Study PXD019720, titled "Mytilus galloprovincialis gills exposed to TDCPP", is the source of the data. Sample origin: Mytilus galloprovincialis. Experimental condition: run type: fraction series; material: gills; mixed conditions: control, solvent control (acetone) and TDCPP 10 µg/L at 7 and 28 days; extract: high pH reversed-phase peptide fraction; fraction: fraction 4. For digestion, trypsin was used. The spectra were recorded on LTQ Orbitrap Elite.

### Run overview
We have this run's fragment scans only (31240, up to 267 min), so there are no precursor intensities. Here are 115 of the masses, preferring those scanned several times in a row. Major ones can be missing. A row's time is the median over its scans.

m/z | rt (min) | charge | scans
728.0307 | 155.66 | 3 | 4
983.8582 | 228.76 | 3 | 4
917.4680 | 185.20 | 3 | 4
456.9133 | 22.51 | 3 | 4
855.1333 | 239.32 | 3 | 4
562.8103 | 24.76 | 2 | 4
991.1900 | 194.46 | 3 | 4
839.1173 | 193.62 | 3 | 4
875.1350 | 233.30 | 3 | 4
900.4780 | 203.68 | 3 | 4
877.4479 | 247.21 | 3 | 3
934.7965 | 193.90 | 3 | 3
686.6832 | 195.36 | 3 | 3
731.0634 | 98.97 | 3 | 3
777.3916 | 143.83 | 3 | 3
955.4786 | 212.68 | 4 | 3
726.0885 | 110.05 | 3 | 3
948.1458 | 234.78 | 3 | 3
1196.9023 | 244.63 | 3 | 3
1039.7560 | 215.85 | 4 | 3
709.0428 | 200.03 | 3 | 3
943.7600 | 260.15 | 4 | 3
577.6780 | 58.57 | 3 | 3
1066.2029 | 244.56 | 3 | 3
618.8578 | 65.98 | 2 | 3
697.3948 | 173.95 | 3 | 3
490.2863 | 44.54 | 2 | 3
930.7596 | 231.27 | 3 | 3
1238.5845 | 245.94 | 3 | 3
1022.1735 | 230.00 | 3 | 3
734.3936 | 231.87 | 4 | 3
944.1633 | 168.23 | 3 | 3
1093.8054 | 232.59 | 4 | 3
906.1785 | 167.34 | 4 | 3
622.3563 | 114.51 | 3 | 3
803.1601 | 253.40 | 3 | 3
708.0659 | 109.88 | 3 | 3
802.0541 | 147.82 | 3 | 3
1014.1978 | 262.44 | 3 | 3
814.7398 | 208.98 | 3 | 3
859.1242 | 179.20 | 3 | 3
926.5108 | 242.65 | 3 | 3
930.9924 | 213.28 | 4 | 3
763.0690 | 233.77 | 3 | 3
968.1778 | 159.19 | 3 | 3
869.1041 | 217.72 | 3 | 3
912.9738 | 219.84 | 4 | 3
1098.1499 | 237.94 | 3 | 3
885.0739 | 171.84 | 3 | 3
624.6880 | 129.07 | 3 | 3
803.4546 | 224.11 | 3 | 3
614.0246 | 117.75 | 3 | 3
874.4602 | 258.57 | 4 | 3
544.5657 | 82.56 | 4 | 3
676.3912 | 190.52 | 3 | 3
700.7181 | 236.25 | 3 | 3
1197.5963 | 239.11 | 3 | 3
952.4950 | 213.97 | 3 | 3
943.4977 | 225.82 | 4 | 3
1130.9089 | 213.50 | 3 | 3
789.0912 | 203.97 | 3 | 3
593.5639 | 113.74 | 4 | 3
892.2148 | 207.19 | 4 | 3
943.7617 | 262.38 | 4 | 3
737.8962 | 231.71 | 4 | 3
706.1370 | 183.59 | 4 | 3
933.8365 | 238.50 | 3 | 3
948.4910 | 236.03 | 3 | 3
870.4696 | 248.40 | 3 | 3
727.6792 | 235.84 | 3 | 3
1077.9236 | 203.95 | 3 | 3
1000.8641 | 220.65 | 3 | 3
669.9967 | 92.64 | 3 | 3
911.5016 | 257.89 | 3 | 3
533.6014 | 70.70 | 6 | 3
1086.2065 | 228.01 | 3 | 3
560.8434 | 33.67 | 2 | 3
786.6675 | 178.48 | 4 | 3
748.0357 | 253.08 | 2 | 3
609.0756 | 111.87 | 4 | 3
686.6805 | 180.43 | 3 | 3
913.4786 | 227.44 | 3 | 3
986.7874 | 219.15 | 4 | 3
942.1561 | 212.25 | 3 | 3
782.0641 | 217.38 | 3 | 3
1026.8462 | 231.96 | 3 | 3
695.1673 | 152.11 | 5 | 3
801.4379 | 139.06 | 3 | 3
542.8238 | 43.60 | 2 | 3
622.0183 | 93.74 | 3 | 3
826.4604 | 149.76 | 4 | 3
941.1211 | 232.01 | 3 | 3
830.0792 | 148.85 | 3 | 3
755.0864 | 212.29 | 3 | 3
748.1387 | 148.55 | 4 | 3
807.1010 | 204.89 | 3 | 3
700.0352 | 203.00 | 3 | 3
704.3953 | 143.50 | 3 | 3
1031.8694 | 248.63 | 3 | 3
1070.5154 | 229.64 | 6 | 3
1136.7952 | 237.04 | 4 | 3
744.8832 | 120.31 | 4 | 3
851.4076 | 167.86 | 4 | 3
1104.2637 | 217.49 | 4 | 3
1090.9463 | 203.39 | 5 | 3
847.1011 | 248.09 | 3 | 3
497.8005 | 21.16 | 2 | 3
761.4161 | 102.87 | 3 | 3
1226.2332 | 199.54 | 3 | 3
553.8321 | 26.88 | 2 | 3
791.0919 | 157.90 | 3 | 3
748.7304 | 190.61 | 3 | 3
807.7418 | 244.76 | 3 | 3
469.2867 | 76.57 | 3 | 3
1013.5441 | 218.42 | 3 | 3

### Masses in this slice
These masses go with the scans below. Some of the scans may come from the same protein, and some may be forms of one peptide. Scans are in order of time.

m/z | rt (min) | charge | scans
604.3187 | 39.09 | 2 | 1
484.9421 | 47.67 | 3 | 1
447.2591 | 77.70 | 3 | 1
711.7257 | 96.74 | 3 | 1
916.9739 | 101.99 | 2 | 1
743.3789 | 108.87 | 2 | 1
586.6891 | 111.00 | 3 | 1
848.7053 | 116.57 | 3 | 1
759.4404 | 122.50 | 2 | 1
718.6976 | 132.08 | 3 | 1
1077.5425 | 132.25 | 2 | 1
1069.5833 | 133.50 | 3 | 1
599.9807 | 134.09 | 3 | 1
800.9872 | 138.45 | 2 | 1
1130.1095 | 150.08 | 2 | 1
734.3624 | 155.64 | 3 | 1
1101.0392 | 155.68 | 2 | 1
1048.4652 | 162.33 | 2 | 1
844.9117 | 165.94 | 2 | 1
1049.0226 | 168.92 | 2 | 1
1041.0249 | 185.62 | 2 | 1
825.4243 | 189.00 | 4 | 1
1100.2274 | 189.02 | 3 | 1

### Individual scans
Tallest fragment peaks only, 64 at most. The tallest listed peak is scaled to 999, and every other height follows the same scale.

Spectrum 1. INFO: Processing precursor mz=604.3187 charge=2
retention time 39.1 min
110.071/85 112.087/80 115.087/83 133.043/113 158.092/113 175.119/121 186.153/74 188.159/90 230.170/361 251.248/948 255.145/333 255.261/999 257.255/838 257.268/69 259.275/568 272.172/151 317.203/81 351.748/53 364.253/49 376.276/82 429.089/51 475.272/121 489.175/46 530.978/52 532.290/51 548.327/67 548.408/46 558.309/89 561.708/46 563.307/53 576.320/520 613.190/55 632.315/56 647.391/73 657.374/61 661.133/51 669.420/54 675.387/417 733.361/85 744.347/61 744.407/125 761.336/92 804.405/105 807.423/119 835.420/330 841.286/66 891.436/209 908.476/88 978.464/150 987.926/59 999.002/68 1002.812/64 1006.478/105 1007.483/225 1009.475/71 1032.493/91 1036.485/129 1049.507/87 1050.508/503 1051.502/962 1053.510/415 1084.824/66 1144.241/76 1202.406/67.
Assigned peaks:
y1	175.119
y2	272.172
y5	632.315
y6	733.361
y7	804.405
y8	891.436
b1	317.203
b3	475.272
b4	576.320
b5	675.387
b6	835.420
y1-NH3	158.092
y2-NH3	255.145
b4-H2O	558.309
b5-H2O	657.374
a4	548.327
a5	647.391
a6	807.423
immonium R-NH3	112.087
immonium C(cam)	133.043
tag ion	230.170
Sequences that fit:
1. (+229.16)-SSATVC(+57.02)TPR, probability 0.99
Protein: Uncharacterized protein (MGAL_10B030747, A0A8B6FSI9)

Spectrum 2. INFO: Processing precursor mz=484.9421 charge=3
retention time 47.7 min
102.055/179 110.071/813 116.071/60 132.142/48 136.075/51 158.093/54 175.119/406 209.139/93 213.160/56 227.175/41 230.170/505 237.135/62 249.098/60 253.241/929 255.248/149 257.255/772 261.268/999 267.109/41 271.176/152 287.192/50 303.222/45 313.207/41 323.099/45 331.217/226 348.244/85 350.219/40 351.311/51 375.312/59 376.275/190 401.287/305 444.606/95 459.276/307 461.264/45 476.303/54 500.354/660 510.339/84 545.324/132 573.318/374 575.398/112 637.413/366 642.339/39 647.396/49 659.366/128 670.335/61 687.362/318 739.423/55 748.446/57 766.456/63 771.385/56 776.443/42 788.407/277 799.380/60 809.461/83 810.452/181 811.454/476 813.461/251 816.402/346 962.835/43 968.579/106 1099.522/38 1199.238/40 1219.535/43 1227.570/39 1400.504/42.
Assigned peaks:
y1	175.119
y3	401.287
y4	500.354
y5	637.413
y6	766.456
b1	331.217
b2	459.276
b3	573.318
b4	687.362
b5	816.402
y1-NH3	158.093
y2-NH3	271.176
y6-H2O	748.446
b4-NH3	670.335
b5-NH3	799.380
a1	303.222
a3	545.324
a4	659.366
a5	788.407
int HV-CO	209.139
int VL	213.160
int LL	227.175
int HV	237.135
int EH-H2O	249.098
int EH	267.109
int HVL	350.219
immonium E	102.055
immonium H	110.071
tag ion	230.170
Sequences that fit:
1. (+229.16)-TQNNEHVLLR, probability 0.99
Protein: Cystatin domain-containing protein (MGAL_10B032146, A0A8B6CUI6)

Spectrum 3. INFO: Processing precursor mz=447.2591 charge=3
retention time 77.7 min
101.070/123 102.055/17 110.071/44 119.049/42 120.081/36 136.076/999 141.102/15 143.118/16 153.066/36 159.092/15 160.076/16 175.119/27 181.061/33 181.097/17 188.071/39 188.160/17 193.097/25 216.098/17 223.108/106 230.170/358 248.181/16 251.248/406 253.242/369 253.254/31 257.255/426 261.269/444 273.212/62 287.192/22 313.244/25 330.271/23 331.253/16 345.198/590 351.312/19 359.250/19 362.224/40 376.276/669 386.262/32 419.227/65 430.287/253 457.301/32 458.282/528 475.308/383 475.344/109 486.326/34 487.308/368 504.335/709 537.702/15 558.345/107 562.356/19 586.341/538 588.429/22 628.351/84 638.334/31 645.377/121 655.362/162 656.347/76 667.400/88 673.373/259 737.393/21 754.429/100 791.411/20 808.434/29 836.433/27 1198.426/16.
Assigned peaks:
y1	376.276
y2	504.335
y3	667.400
y4	754.429
b1	345.198
b2	458.282
b3	586.341
b4	673.373
b5	836.433
y1-NH3	359.250
y2-H2O	486.326
y2-NH3	487.308
b4-H2O	655.362
b4-NH3	656.347
a2	430.287
a3	558.345
a4	645.377
int QS	216.098
immonium Q	101.070
immonium Y	136.076
tag ion	230.170
Sequences that fit:
1. (+229.16)-DIQSYQK(+229.16), probability 0.99
Protein: Peroxiredoxin 6, 1-Cys peroxiredoxin (MGAL_10B004040, A0A8B6FA66)

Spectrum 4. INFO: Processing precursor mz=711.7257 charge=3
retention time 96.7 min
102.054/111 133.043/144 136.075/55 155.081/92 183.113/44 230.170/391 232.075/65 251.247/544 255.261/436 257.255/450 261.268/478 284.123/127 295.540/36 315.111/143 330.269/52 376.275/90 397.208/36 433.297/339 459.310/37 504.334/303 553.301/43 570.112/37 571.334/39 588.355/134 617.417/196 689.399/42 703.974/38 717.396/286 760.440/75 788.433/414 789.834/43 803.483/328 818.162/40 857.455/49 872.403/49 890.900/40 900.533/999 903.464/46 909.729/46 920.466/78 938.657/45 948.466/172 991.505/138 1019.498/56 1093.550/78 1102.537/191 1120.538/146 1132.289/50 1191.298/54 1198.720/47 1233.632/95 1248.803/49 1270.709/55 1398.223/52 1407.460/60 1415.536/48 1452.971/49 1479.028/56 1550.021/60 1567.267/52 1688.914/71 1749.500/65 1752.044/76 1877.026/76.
Assigned peaks:
y1	376.275
y2	433.297
y3	504.334
y4	617.417
y6	803.483
y7	900.533
b2	459.310
b3	588.355
b4	717.396
b5	788.433
b6	948.466
b7	1019.498
b9	1233.632
b8-H2O	1102.537
a1	330.269
a4	689.399
a5	760.440
a6	920.466
a7	991.505
int PG	155.081
int AC(+57.02)	232.075
int PGE	284.123
int LPGE	397.208
immonium E	102.054
immonium C(cam)	133.043
tag ion	230.170
Sequences that fit:
1. K(+229.16)TEEAC(+57.02)ATLPGELAGK(+229.16), probability 0.98
Protein: Creatine kinase (MGAL_10B039074, A0A8B6G3F1)

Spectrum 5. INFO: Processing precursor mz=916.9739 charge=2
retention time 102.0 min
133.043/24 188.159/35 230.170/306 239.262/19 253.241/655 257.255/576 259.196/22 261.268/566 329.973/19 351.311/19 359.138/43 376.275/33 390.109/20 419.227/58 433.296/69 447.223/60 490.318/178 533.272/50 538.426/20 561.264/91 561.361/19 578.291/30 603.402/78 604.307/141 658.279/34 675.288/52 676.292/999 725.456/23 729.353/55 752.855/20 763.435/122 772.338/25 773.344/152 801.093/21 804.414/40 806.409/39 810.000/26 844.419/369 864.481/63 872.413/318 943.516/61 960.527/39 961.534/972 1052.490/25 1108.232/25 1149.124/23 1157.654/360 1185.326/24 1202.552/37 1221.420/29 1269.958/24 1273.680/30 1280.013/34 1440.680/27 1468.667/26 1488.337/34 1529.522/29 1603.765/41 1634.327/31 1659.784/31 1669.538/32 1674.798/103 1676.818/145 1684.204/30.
Assigned peaks:
y1	376.275
y2	433.296
y3	490.318
y4	603.402
y5	763.435
y6	864.481
y7	961.534
y9	1157.654
b2	447.223
b3	561.264
b4	676.292
b5	773.344
b6	872.413
y7-H2O	943.516
b4-H2O	658.279
a1	259.196
a2	419.227
a3	533.272
a6	844.419
int PTC(+57.02)	359.138
int C(+57.02)ND	390.109
immonium C(cam)	133.043
tag ion	230.170
Sequences that fit:
1. (+229.16)-GC(+57.02)NDPVPTC(+57.02)LGGK(+229.16), probability 0.99
Protein: Uncharacterized protein (MGAL_10B030373, A0A8B6DR16)

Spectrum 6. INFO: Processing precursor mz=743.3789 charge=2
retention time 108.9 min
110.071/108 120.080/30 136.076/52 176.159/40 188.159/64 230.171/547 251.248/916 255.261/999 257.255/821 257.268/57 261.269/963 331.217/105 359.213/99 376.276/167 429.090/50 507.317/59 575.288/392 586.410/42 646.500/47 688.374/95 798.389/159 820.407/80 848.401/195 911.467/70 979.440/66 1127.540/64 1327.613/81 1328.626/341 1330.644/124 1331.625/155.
Assigned peaks:
y1	376.276
y2	507.317
y4	798.389
y5	911.467
y7	1127.540
b1	359.213
b3	575.288
b4	688.374
b5	848.401
b6	979.440
a1	331.217
a5	820.407
tag ion	230.171
Sequences that fit:
1. (+229.16)-ETDIC(+57.02)MMK(+229.16), probability 0.99
Protein: Uncharacterized protein (MGAL_10B085154, A0A8B6C705)

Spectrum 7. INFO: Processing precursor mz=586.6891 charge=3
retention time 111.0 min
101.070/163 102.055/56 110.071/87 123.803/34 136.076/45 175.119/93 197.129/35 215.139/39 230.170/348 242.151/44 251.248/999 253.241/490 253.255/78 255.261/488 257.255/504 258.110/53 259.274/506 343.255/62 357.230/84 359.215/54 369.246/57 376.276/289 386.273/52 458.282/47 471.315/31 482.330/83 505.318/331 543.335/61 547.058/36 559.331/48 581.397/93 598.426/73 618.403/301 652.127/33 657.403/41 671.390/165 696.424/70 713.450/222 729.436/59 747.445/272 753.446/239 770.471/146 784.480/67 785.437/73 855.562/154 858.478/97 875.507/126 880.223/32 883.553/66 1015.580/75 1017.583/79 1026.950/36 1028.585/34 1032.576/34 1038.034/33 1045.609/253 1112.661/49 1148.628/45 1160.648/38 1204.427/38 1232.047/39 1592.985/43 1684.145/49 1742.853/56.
Assigned peaks:
y1	376.276
y2	505.318
y3	618.403
y4	747.445
y5	875.507
y7	1045.609
b1	386.273
b3	598.426
b4	713.450
b4++	357.230
b5	770.471
b6	883.553
y4-H2O	729.436
y5-NH3	858.478
y7-NH3	1028.585
b2-NH3	482.330
b3-NH3	581.397
b4-NH3	696.424
b5-NH3	753.446
a6	855.562
immonium Q	101.070
immonium E	102.055
tag ion	230.170
Sequences that fit:
1. (+229.16)-RLVN(+0.98)GIQELEK(+229.16), probability 0.99
Protein: Creatine kinase (MGAL_10B039074, A0A8B6G3F1)

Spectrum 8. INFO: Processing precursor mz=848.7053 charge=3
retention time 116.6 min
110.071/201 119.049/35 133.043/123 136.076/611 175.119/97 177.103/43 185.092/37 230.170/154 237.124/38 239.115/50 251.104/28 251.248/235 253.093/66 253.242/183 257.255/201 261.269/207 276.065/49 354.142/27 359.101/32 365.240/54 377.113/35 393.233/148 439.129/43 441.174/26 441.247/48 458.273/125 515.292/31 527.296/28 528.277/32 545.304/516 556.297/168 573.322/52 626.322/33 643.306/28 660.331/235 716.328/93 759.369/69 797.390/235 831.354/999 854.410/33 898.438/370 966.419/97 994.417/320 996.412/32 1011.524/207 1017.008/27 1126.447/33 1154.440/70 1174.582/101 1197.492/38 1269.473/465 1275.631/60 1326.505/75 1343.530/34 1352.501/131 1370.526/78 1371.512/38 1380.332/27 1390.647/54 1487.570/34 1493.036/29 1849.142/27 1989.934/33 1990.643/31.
Assigned peaks:
y1	175.119
y4	458.273
y5	545.304
y6	660.331
y7	797.390
y8	898.438
y9	1011.524
y10	1174.582
y11	1275.631
y12	1390.647
b1	393.233
b2	556.297
b3	716.328
b4	831.354
b5	994.417
b6	1154.440
b7	1269.473
b8	1370.526
y4-NH3	441.247
y5-H2O	527.296
y5-NH3	528.277
y6-NH3	643.306
b8-H2O	1352.501
a1	365.240
a5	966.419
a6	1126.447
int SP	185.092
int TH	239.115
int HD	253.093
int C(+57.02)D	276.065
int THD	354.142
int C(+57.02)DT-H2O	359.101
int C(+57.02)DT	377.113
int YC(+57.02)D	439.129
int THDS	441.174
immonium H	110.071
immonium C(cam)	133.043
immonium Y	136.076
tag ion	230.170
Sequences that fit:
1. (+229.16)-YYC(+57.02)DYC(+57.02)DTYLTHDSPSVR, probability 0.99
Protein: U1 small nuclear ribonucleoprotein C (MGAL_10B028598, A0A8B6DKA4)

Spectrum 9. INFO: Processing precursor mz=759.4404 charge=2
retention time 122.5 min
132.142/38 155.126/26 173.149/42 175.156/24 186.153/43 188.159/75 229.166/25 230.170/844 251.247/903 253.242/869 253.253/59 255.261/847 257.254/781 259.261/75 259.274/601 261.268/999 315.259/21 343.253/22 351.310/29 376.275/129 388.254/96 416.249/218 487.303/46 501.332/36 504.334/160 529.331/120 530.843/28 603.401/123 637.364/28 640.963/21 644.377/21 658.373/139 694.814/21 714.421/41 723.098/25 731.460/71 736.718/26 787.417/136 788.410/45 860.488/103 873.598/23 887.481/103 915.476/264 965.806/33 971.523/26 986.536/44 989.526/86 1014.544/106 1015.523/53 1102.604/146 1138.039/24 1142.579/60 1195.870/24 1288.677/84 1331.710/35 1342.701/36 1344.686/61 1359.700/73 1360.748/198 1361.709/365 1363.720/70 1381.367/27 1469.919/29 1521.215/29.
Assigned peaks:
y1	376.275
y2	504.334
y3	603.401
y4	731.460
b1	416.249
b2	529.331
b3	658.373
b4	787.417
b5	915.476
b6	1014.544
y2-NH3	487.303
a1	388.254
a5	887.481
tag ion	230.170
Sequences that fit:
1. (+229.16)-WLEEQVQK(+229.16), probability 0.99
Protein: U1 small nuclear ribonucleoprotein C (MGAL_10B028598, A0A8B6DKA4)

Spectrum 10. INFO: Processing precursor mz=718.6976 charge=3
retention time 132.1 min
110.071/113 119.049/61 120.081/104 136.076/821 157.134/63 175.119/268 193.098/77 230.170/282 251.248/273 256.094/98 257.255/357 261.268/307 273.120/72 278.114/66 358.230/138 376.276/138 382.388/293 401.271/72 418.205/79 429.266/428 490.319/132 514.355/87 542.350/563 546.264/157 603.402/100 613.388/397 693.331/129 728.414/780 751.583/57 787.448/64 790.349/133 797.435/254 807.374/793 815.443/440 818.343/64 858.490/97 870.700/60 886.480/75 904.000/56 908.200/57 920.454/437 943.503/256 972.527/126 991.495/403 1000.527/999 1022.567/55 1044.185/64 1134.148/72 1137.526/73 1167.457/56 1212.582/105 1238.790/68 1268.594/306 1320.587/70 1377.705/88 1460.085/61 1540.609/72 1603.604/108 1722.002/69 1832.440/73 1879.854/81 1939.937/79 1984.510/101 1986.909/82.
Assigned peaks:
y1	175.119
y3	418.205
y4	546.264
y5	693.331
y6	807.374
y7	920.454
y8	991.495
y11	1268.594
b1	358.230
b2	429.266
b3	542.350
b4	613.388
b5	728.414
b6	815.443
b7	886.480
b8	943.503
b9	1000.527
y2-NH3	273.120
y6-NH3	790.349
y9-NH3	1137.526
b6-H2O	797.435
a2	401.271
a3	514.355
a6	787.448
a7	858.490
a9	972.527
int GGY	278.114
immonium F	120.081
immonium Y	136.076
tag ion	230.170
Sequences that fit:
1. (+229.16)-QALADSAGGYAINFQQDR, probability 0.99
Protein: Galectin (MGAL_10B009328, A0A8B6G7F6)

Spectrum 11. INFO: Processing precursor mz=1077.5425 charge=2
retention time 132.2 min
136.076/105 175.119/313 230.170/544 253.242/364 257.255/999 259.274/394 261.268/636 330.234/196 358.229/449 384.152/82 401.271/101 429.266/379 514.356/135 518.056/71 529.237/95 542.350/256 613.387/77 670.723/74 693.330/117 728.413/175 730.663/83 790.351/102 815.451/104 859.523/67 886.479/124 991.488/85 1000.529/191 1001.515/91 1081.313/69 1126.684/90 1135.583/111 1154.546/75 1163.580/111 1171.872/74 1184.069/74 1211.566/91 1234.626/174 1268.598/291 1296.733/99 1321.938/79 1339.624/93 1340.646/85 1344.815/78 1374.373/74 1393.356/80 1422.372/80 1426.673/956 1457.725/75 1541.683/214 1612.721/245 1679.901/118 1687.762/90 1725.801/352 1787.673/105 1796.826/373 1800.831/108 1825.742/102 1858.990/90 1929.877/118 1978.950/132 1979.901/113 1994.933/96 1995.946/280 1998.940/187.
The same neutral mass as scan 10, at another charge and at about the same time. Recurring here: scan 10's b5, b6, b7, b9, y1, y5, y8 and y11.
Assigned peaks:
y1	175.119
y5	693.330
y8	991.488
y9	1154.546
y10	1211.566
y11	1268.598
y12	1339.624
y13	1426.673
y14	1541.683
y15	1612.721
y16	1725.801
y17	1796.826
b1	358.229
b2	429.266
b3	542.350
b4	613.387
b5	728.413
b6	815.451
b7	886.479
b9	1000.529
b10	1163.580
b11	1234.626
y4-NH3	529.237
y6-NH3	790.351
a1	330.234
a2	401.271
a3	514.356
immonium Y	136.076
tag ion	230.170
Sequences that fit:
1. (+229.16)-QALADSAGGYAINFQQDR, probability 0.99
Protein: Galectin (MGAL_10B009328, A0A8B6G7F6)

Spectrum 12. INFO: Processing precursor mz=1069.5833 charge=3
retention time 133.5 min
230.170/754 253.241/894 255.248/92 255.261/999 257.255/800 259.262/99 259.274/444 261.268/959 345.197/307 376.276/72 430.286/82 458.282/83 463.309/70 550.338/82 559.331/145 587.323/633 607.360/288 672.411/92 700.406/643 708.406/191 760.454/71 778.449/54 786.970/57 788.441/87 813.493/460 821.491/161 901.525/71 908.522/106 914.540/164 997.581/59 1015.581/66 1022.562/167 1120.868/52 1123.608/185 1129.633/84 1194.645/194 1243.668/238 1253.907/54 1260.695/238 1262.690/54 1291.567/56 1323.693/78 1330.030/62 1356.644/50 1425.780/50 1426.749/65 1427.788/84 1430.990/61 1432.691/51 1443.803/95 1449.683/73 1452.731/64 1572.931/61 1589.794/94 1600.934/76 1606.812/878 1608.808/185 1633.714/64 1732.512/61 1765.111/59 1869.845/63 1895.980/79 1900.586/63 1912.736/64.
Assigned peaks:
y1	376.276
y2	463.309
y3	550.338
y4	607.360
y5	708.406
y6	821.491
y7	908.522
y8	1022.562
y9	1123.608
y10	1194.645
y11	1323.693
y12	1452.731
y14	1606.812
b1	345.197
b2	458.282
b3	587.323
b4	700.406
b5	813.493
b6	914.540
b7	1015.581
b8	1129.633
b9	1243.668
b10	1600.934
y14-NH3	1589.794
b7-H2O	997.581
a2	430.286
a3	559.331
a4	672.411
a10	1572.931
tag ion	230.170
Sequences that fit:
1. (+229.16)-DLEIITTNNK(+229.16)PGEEATNSLTGSSK(+229.16), probability 0.99
Protein: Uncharacterized protein (MGAL_10B030373, A0A8B6DR16)

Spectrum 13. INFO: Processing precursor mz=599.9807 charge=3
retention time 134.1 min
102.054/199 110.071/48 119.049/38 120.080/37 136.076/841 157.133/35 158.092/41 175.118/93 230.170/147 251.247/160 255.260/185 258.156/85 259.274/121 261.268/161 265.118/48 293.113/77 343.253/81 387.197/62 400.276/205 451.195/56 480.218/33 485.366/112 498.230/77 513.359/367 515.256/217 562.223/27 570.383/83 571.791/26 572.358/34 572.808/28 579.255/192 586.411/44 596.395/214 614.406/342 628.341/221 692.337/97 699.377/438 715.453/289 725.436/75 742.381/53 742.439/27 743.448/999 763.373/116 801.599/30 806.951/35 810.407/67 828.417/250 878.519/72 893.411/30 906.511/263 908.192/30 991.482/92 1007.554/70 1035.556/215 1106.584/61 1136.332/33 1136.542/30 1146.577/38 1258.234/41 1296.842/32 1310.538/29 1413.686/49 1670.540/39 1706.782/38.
Assigned peaks:
y1	175.118
y3	451.195
y4	579.255
y5	692.337
y6	763.373
b1	343.253
b2	400.276
b3	513.359
b4	614.406
b5	743.448
b6	906.511
b7	1035.556
b8	1106.584
y1-NH3	158.092
y2-CH4SO	258.156
y3-CH4SO	387.197
y4-CH4SO	515.256
y4-NH3	562.223
y5-CH4SO	628.341
y6-CH4SO	699.377
y7-CH4SO	828.417
y8-CH4SO	991.482
b4-H2O	596.395
b5-H2O	725.436
a3	485.366
a4	586.411
a5	715.453
a6	878.519
a7	1007.554
int EY-CO	265.118
int EY	293.113
immonium E	102.054
immonium Y	136.076
tag ion	230.170
Sequences that fit:
1. (+229.16)-LGLTEYEAIQEM(+15.99)R, probability 0.99
Protein: Creatine kinase (MGAL_10B039074, A0A8B6G3F1)

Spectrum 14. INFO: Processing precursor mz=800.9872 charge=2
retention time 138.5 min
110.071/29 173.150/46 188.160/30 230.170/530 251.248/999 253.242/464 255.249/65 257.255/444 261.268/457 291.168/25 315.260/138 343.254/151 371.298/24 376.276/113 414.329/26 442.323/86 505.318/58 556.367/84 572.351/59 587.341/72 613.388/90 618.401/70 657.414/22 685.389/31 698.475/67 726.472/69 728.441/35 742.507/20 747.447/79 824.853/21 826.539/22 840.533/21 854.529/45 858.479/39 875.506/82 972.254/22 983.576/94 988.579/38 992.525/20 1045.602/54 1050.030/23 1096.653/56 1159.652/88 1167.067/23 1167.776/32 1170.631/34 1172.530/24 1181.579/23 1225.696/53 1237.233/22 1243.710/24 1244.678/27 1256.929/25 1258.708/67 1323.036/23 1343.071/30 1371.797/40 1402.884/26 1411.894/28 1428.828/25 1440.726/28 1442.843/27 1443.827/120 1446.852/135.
Compared with scan 7, the neutral mass is about 157.09 Da lighter. The peaks in common include scan 7's y1, y2, y3, y4, y5 and y7. Shifted by that mass: that scan's b4 to 556.367 (b3 here), b5 to 613.388 (b4 here), b6 to 726.472 (b5 here).
Assigned peaks:
y1	376.276
y2	505.318
y3	618.401
y4	747.447
y5	875.506
y6	988.579
y7	1045.602
y8	1159.652
y9	1258.708
b1	343.254
b2	442.323
b3	556.367
b4	613.388
b5	726.472
b6	854.529
b7	983.576
b8	1096.653
b9	1225.696
y5-NH3	858.479
a1	315.260
a2	414.329
a5	698.475
a6	826.539
tag ion	230.170
Sequences that fit:
1. (+229.16)-LVNGIQELEK(+229.16), probability 0.99
Protein: Creatine kinase (MGAL_10B039074, A0A8B6G3F1)

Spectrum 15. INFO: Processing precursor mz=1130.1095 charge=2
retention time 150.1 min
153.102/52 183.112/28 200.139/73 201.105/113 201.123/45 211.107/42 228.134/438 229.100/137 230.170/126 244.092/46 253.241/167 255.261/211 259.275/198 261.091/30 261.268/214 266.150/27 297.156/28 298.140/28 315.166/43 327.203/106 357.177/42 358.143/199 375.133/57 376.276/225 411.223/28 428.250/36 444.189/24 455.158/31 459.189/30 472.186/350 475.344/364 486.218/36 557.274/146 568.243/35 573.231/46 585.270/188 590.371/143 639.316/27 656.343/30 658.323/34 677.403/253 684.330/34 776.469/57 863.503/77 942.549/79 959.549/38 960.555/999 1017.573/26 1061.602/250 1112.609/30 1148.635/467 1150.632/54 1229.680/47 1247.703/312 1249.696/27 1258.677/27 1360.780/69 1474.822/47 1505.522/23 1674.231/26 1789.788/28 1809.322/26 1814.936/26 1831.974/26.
Assigned peaks:
y1	376.276
y2	475.344
y3	590.371
y4	677.403
y5	776.469
y6	863.503
y7	960.555
y8	1061.602
y9	1148.635
y10	1247.703
y11	1360.780
y12	1474.822
y15	1831.974
b2	228.134
b3	327.203
b4	428.250
b6	656.343
y7-H2O	942.549
y15-NH3	1814.936
b2-NH3	211.107
b4-NH3	411.223
b6-NH3	639.316
a2	200.139
int VT-H2O	183.112
int PM-CO	201.105
int VT	201.123
int PM	229.100
int EN	244.092
int ME	261.091
int NVT-H2O	297.156
int NVT	315.166
int ENI	357.177
int PME	358.143
int MEN	375.133
int TPME	459.189
int PMEN	472.186
int PSVSD	486.218
int PMENI	585.270
tag ion	230.170
Sequences that fit:
1. INVTPMENIVSTPSVSDVK(+229.16), probability 0.99
Protein: Uncharacterized protein (MGAL_10B030373, A0A8B6DR16)

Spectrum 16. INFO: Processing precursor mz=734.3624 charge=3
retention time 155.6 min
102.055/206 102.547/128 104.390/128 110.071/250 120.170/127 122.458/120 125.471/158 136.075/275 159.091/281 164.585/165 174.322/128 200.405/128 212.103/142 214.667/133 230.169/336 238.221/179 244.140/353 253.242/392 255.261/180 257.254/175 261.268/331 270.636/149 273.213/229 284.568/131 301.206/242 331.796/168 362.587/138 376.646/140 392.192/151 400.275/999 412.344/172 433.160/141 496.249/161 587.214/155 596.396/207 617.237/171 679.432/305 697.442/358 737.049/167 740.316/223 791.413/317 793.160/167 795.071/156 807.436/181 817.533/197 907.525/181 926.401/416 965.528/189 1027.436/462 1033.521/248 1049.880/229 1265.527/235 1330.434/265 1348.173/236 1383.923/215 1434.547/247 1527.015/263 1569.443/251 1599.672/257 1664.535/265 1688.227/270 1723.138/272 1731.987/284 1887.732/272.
Assigned peaks:
y4	496.249
y6	740.316
y7	926.401
y8	1027.436
b1	301.206
b2	400.275
b4	596.396
b5	697.442
y2-H2O	244.140
b5-H2O	679.432
a1	273.213
immonium E	102.055
immonium Y	136.075
immonium W	159.091
tag ion	230.169
Sequences that fit:
1. (+229.16)-AVPVTEANYTWEDFSSR, probability 0.99
Protein: Uncharacterized protein (AM593_08280, A0A3L5TT80)

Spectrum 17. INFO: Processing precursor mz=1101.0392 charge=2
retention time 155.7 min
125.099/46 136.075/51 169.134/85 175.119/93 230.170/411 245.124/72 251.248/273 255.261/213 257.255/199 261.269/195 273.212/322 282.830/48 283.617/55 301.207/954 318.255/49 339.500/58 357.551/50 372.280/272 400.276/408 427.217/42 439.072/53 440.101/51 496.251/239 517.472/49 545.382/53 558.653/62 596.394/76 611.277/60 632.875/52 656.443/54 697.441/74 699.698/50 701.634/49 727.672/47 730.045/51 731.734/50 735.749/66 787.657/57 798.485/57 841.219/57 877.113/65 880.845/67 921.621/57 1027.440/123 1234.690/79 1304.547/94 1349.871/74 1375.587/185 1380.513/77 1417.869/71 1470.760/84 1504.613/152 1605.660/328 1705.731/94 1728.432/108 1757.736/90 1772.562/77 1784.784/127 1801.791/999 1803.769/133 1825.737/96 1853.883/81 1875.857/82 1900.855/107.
Same neutral mass as scan 16, in a different charge state and at about the same time. Shared peaks include that scan's b1, b2, b4, b5, y4 and y8.
Assigned peaks:
y1	175.119
y4	496.251
y5	611.277
y8	1027.440
y10	1304.547
y11	1375.587
y12	1504.613
y13	1605.660
y15	1801.791
y16	1900.855
b1	301.207
b2	400.276
b4	596.394
b5	697.441
y2-NH3	245.124
y15-NH3	1784.784
a1	273.212
a2	372.280
int PVTE	427.217
immonium Y	136.075
tag ion	230.170
Sequences that fit:
1. (+229.16)-AVPVTEANYTWEDFSSR, probability 0.99
Protein: Uncharacterized protein (AM593_08280, A0A3L5TT80)

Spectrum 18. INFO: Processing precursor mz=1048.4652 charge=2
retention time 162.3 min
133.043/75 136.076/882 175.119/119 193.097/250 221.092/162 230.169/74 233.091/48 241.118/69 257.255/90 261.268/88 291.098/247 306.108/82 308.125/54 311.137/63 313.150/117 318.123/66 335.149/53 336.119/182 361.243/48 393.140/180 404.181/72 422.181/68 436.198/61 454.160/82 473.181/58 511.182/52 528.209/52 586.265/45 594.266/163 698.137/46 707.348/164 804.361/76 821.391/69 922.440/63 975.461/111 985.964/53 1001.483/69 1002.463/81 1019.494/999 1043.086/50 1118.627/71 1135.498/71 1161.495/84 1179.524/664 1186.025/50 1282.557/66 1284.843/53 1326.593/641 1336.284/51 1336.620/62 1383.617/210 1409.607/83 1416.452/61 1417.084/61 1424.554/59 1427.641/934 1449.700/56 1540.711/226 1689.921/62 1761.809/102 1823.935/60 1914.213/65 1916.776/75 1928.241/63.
Assigned peaks:
y1	175.119
y2	335.149
y3	436.198
y5	594.266
y6	707.348
y7	821.391
y8	922.440
y9	1019.494
y10	1179.524
y11	1326.593
y12	1427.641
y13	1540.711
b3	336.119
b4	393.140
y2-NH3	318.123
y7-NH3	804.361
y9-H2O	1001.483
y9-NH3	1002.463
a3	308.125
int GY-CO	193.097
int GY	221.092
int PTN	313.150
int C(+57.02)PTN	473.181
immonium C(cam)	133.043
immonium Y	136.076
Sequences that fit:
1. DGYGYLTFC(+57.02)PTNLGTTC(+57.02)R, probability 0.99
Protein: Creatine kinase (MGAL_10B039074, A0A8B6G3F1)

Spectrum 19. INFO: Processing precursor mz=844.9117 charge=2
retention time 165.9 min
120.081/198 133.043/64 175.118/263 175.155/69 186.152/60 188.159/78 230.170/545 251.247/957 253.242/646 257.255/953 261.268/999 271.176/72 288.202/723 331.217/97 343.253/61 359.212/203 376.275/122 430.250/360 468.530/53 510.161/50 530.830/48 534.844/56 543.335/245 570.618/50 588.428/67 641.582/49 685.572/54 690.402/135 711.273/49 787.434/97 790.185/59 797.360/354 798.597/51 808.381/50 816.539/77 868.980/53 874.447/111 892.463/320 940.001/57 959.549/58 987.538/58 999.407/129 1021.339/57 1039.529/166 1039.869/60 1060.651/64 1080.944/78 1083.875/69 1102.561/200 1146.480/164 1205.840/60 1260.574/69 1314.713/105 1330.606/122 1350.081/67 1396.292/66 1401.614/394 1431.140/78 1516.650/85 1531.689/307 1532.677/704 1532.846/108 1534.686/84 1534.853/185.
Assigned peaks:
y1	175.118
y2	288.202
y6	797.360
y8	999.407
y9	1146.480
y11	1330.606
b1	359.212
b2	430.250
b3	543.335
b4	690.402
b6	892.463
b7	1039.529
b10	1401.614
y2-NH3	271.176
b6-H2O	874.447
a1	331.217
int SDFC(+57.02)	510.161
immonium F	120.081
immonium C(cam)	133.043
tag ion	230.170
Sequences that fit:
1. (+229.16)-EALFSDFC(+57.02)SDLR, probability 0.99
Protein: Transcription elongation regulator 1 (MGAL_10B061028, A0A8B6FQY8)

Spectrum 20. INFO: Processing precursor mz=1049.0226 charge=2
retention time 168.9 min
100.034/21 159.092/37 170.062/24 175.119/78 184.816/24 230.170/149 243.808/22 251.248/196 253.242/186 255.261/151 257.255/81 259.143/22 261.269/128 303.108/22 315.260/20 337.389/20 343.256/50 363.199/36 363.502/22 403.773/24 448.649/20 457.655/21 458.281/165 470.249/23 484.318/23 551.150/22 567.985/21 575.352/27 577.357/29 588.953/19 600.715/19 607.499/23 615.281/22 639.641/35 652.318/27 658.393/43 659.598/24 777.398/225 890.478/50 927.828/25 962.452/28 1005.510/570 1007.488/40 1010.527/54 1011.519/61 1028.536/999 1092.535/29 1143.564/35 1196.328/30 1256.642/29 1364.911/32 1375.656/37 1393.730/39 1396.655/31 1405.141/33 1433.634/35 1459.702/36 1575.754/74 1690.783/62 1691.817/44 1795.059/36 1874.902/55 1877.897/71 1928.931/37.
Assigned peaks:
y1	175.119
y3	363.199
y5	575.352
y10	1092.535
b1	343.256
b2	458.281
b5	777.398
b6	890.478
b7	1005.510
b11	1375.656
y2-NH3	259.143
y6-CH4SO	658.393
y10-CH4SO	1028.536
y11-CH4SO	1143.564
y12-CH4SO	1256.642
y12-NH3++	652.318
y15-CH4SO	1575.754
y16-CH4SO	1690.783
a1	315.260
a3	577.357
tag ion	230.170
Sequences that fit:
1. (+229.16)-LDFGDIDPSGEM(+15.99)IVSTR, probability 0.99
Protein: Creatine kinase (MGAL_10B039074, A0A8B6G3F1)

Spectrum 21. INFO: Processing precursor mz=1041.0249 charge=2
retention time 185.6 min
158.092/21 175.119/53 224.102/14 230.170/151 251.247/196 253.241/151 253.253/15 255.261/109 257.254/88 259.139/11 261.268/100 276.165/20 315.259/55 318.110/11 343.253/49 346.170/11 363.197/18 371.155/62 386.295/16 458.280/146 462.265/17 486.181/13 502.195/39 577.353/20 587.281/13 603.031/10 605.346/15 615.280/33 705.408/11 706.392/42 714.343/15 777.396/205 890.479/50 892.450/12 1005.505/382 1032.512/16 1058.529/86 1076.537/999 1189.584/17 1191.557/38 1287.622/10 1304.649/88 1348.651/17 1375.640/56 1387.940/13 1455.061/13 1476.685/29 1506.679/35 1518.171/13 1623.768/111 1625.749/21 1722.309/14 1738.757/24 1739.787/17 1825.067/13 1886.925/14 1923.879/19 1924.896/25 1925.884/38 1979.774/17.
Relative to scan 20, the neutral mass is about 16.00 Da lighter. Recurring here: scan 20's b1, b2, b5, b6, b7, b11, y1 and y3. Moved by the same mass: scan 20's y10 to 1076.537.
Assigned peaks:
y1	175.119
y2	276.165
y3	363.197
y4	462.265
y6	706.392
y8	892.450
y10	1076.537
y11	1191.557
y12	1304.649
y14	1476.685
y15	1623.768
b1	343.253
b2	458.280
b3	605.346
b5	777.396
b6	890.479
b7	1005.505
b9	1189.584
b11	1375.640
b12	1506.679
y1-NH3	158.092
y2-NH3	259.139
y3-NH3	346.170
y10-H2O	1058.529
y11-H2O++	587.281
y12-NH3	1287.622
a1	315.259
a3	577.353
precursor-NH3++	1032.512
int GEM	318.110
int PSGE	371.155
int PSGEM	502.195
int PSGEMI	615.280
tag ion	230.170
Sequences that fit:
1. (+229.16)-LDFGDIDPSGEMIVSTR, probability 0.99
Protein: Creatine kinase (MGAL_10B039074, A0A8B6G3F1)

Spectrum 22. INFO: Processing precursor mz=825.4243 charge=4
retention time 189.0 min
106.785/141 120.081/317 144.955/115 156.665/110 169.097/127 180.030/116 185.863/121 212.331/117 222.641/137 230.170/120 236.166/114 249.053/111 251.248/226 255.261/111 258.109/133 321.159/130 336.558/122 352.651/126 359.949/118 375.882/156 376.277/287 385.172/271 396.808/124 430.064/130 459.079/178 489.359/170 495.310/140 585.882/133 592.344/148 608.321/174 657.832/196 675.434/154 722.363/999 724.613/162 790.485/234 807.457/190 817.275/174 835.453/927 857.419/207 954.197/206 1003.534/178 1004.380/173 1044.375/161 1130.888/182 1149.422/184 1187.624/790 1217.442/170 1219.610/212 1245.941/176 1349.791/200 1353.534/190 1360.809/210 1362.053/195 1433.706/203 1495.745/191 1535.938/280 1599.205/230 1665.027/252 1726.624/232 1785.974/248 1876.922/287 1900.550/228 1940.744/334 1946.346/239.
Assigned peaks:
y1	376.277
y2	489.359
y8	1187.624
b3	608.321
b4	722.363
b5	835.453
b7	1003.534
b9	1219.610
b11	1495.745
a5	807.457
int DAA	258.109
int PATD	385.172
immonium F	120.081
tag ion	230.170
Sequences that fit:
1. (+229.16)-NTYNLPATDFEVDAAFLPEGDYHIK(+229.16), probability 0.90
Protein: Ganglioside GM2 activator (MGAL_10B020511, A0A8B6EEW7)

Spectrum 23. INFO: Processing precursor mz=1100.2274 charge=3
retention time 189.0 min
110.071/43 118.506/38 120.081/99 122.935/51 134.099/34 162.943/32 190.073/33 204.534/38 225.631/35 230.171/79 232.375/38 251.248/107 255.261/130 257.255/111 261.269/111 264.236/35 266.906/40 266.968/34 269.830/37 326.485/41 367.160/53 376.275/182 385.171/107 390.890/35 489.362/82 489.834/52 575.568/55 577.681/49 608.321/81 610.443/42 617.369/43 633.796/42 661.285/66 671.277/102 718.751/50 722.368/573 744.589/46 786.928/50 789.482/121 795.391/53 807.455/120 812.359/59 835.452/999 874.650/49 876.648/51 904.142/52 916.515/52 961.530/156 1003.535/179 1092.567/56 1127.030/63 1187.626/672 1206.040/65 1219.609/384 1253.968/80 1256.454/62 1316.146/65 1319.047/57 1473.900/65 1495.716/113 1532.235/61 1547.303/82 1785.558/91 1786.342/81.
The same neutral mass as scan 22, in a different charge state and at about the same time. Recurring here: scan 22's b4, b5, b7, b9, b11, y1, y2 and y8.
Assigned peaks:
y1	376.275
y2	489.362
y4	789.482
y6	961.530
y8	1187.626
b3	608.321
b4	722.368
b5	835.452
b7	1003.535
b9	1219.609
b11	1495.716
a5	807.455
int PATD	385.171
int PATDFE	661.285
immonium H	110.071
immonium F	120.081
tag ion	230.171
Sequences that fit:
1. (+229.16)-NTYNLPATDFEVDAAFLPEGDYHIK(+229.16), probability 0.90
Protein: Ganglioside GM2 activator (MGAL_10B020511, A0A8B6EEW7)

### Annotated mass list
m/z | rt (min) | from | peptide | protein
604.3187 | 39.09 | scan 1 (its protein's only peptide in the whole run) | (+229.16)-SSATVC(+57.02)TPR | Uncharacterized protein (A0A8B6FSI9) (rests on one peptide)
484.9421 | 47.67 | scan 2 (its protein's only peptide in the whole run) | (+229.16)-TQNNEHVLLR | Cystatin domain-containing protein (A0A8B6CUI6) (rests on one peptide)
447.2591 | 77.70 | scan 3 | (+229.16)-DIQSYQK(+229.16) | Peroxiredoxin 6, 1-Cys peroxiredoxin (A0A8B6FA66)
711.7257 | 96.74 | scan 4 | K(+229.16)TEEAC(+57.02)ATLPGELAGK(+229.16) | Creatine kinase (A0A8B6G3F1)
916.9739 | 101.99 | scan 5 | (+229.16)-GC(+57.02)NDPVPTC(+57.02)LGGK(+229.16) | Uncharacterized protein (A0A8B6DR16)
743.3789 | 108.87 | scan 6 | (+229.16)-ETDIC(+57.02)MMK(+229.16) | Uncharacterized protein (A0A8B6C705)
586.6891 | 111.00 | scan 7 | (+229.16)-RLVN(+0.98)GIQELEK(+229.16) | Creatine kinase (A0A8B6G3F1)
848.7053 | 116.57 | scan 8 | (+229.16)-YYC(+57.02)DYC(+57.02)DTYLTHDSPSVR | U1 small nuclear ribonucleoprotein C (A0A8B6DKA4)
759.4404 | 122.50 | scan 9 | (+229.16)-WLEEQVQK(+229.16) | U1 small nuclear ribonucleoprotein C (A0A8B6DKA4)
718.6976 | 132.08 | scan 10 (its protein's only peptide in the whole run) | (+229.16)-QALADSAGGYAINFQQDR | Galectin (A0A8B6G7F6) (rests on one peptide)
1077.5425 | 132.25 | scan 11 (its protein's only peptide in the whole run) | (+229.16)-QALADSAGGYAINFQQDR | Galectin (A0A8B6G7F6) (rests on one peptide)
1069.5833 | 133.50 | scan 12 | (+229.16)-DLEIITTNNK(+229.16)PGEEATNSLTGSSK(+229.16) | Uncharacterized protein (A0A8B6DR16)
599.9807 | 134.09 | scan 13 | (+229.16)-LGLTEYEAIQEM(+15.99)R | Creatine kinase (A0A8B6G3F1)
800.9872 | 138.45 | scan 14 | (+229.16)-LVNGIQELEK(+229.16) | Creatine kinase (A0A8B6G3F1)
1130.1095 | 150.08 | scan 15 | INVTPMENIVSTPSVSDVK(+229.16) | Uncharacterized protein (A0A8B6DR16)
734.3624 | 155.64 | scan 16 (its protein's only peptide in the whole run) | (+229.16)-AVPVTEANYTWEDFSSR | Uncharacterized protein (A0A3L5TT80) (rests on one peptide)
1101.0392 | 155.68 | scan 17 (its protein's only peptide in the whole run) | (+229.16)-AVPVTEANYTWEDFSSR | Uncharacterized protein (A0A3L5TT80) (rests on one peptide)
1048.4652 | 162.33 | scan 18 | DGYGYLTFC(+57.02)PTNLGTTC(+57.02)R | Creatine kinase (A0A8B6G3F1)
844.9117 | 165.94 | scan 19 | (+229.16)-EALFSDFC(+57.02)SDLR | Transcription elongation regulator 1 (A0A8B6FQY8)
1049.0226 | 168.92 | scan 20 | (+229.16)-LDFGDIDPSGEM(+15.99)IVSTR | Creatine kinase (A0A8B6G3F1)
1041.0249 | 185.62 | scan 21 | (+229.16)-LDFGDIDPSGEMIVSTR | Creatine kinase (A0A8B6G3F1)
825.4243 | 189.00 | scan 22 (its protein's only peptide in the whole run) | (+229.16)-NTYNLPATDFEVDAAFLPEGDYHIK(+229.16) | Ganglioside GM2 activator (A0A8B6EEW7) (rests on one peptide)
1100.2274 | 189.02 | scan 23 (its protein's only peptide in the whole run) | (+229.16)-NTYNLPATDFEVDAAFLPEGDYHIK(+229.16) | Ganglioside GM2 activator (A0A8B6EEW7) (rests on one peptide)

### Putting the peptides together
- Scans 4, 7, 13, 14, 18, 20 and 21: 6 peptides of Creatine kinase (MGAL_10B039074, A0A8B6G3F1). These scans cover residues 105-121, 148-163, 242-252, 260-277 and 327-339 of its 341 residues.
- Scans 5, 12 and 15: 3 peptides of Uncharacterized protein (MGAL_10B030373, A0A8B6DR16). These scans cover residues 162-180, 1076-1099 and 1690-1702 of its 2058 residues.
- Scans 8 and 9: 2 peptides of U1 small nuclear ribonucleoprotein C (MGAL_10B028598, A0A8B6DKA4). These scans cover residues 3-20 and 40-47 of its 167 residues.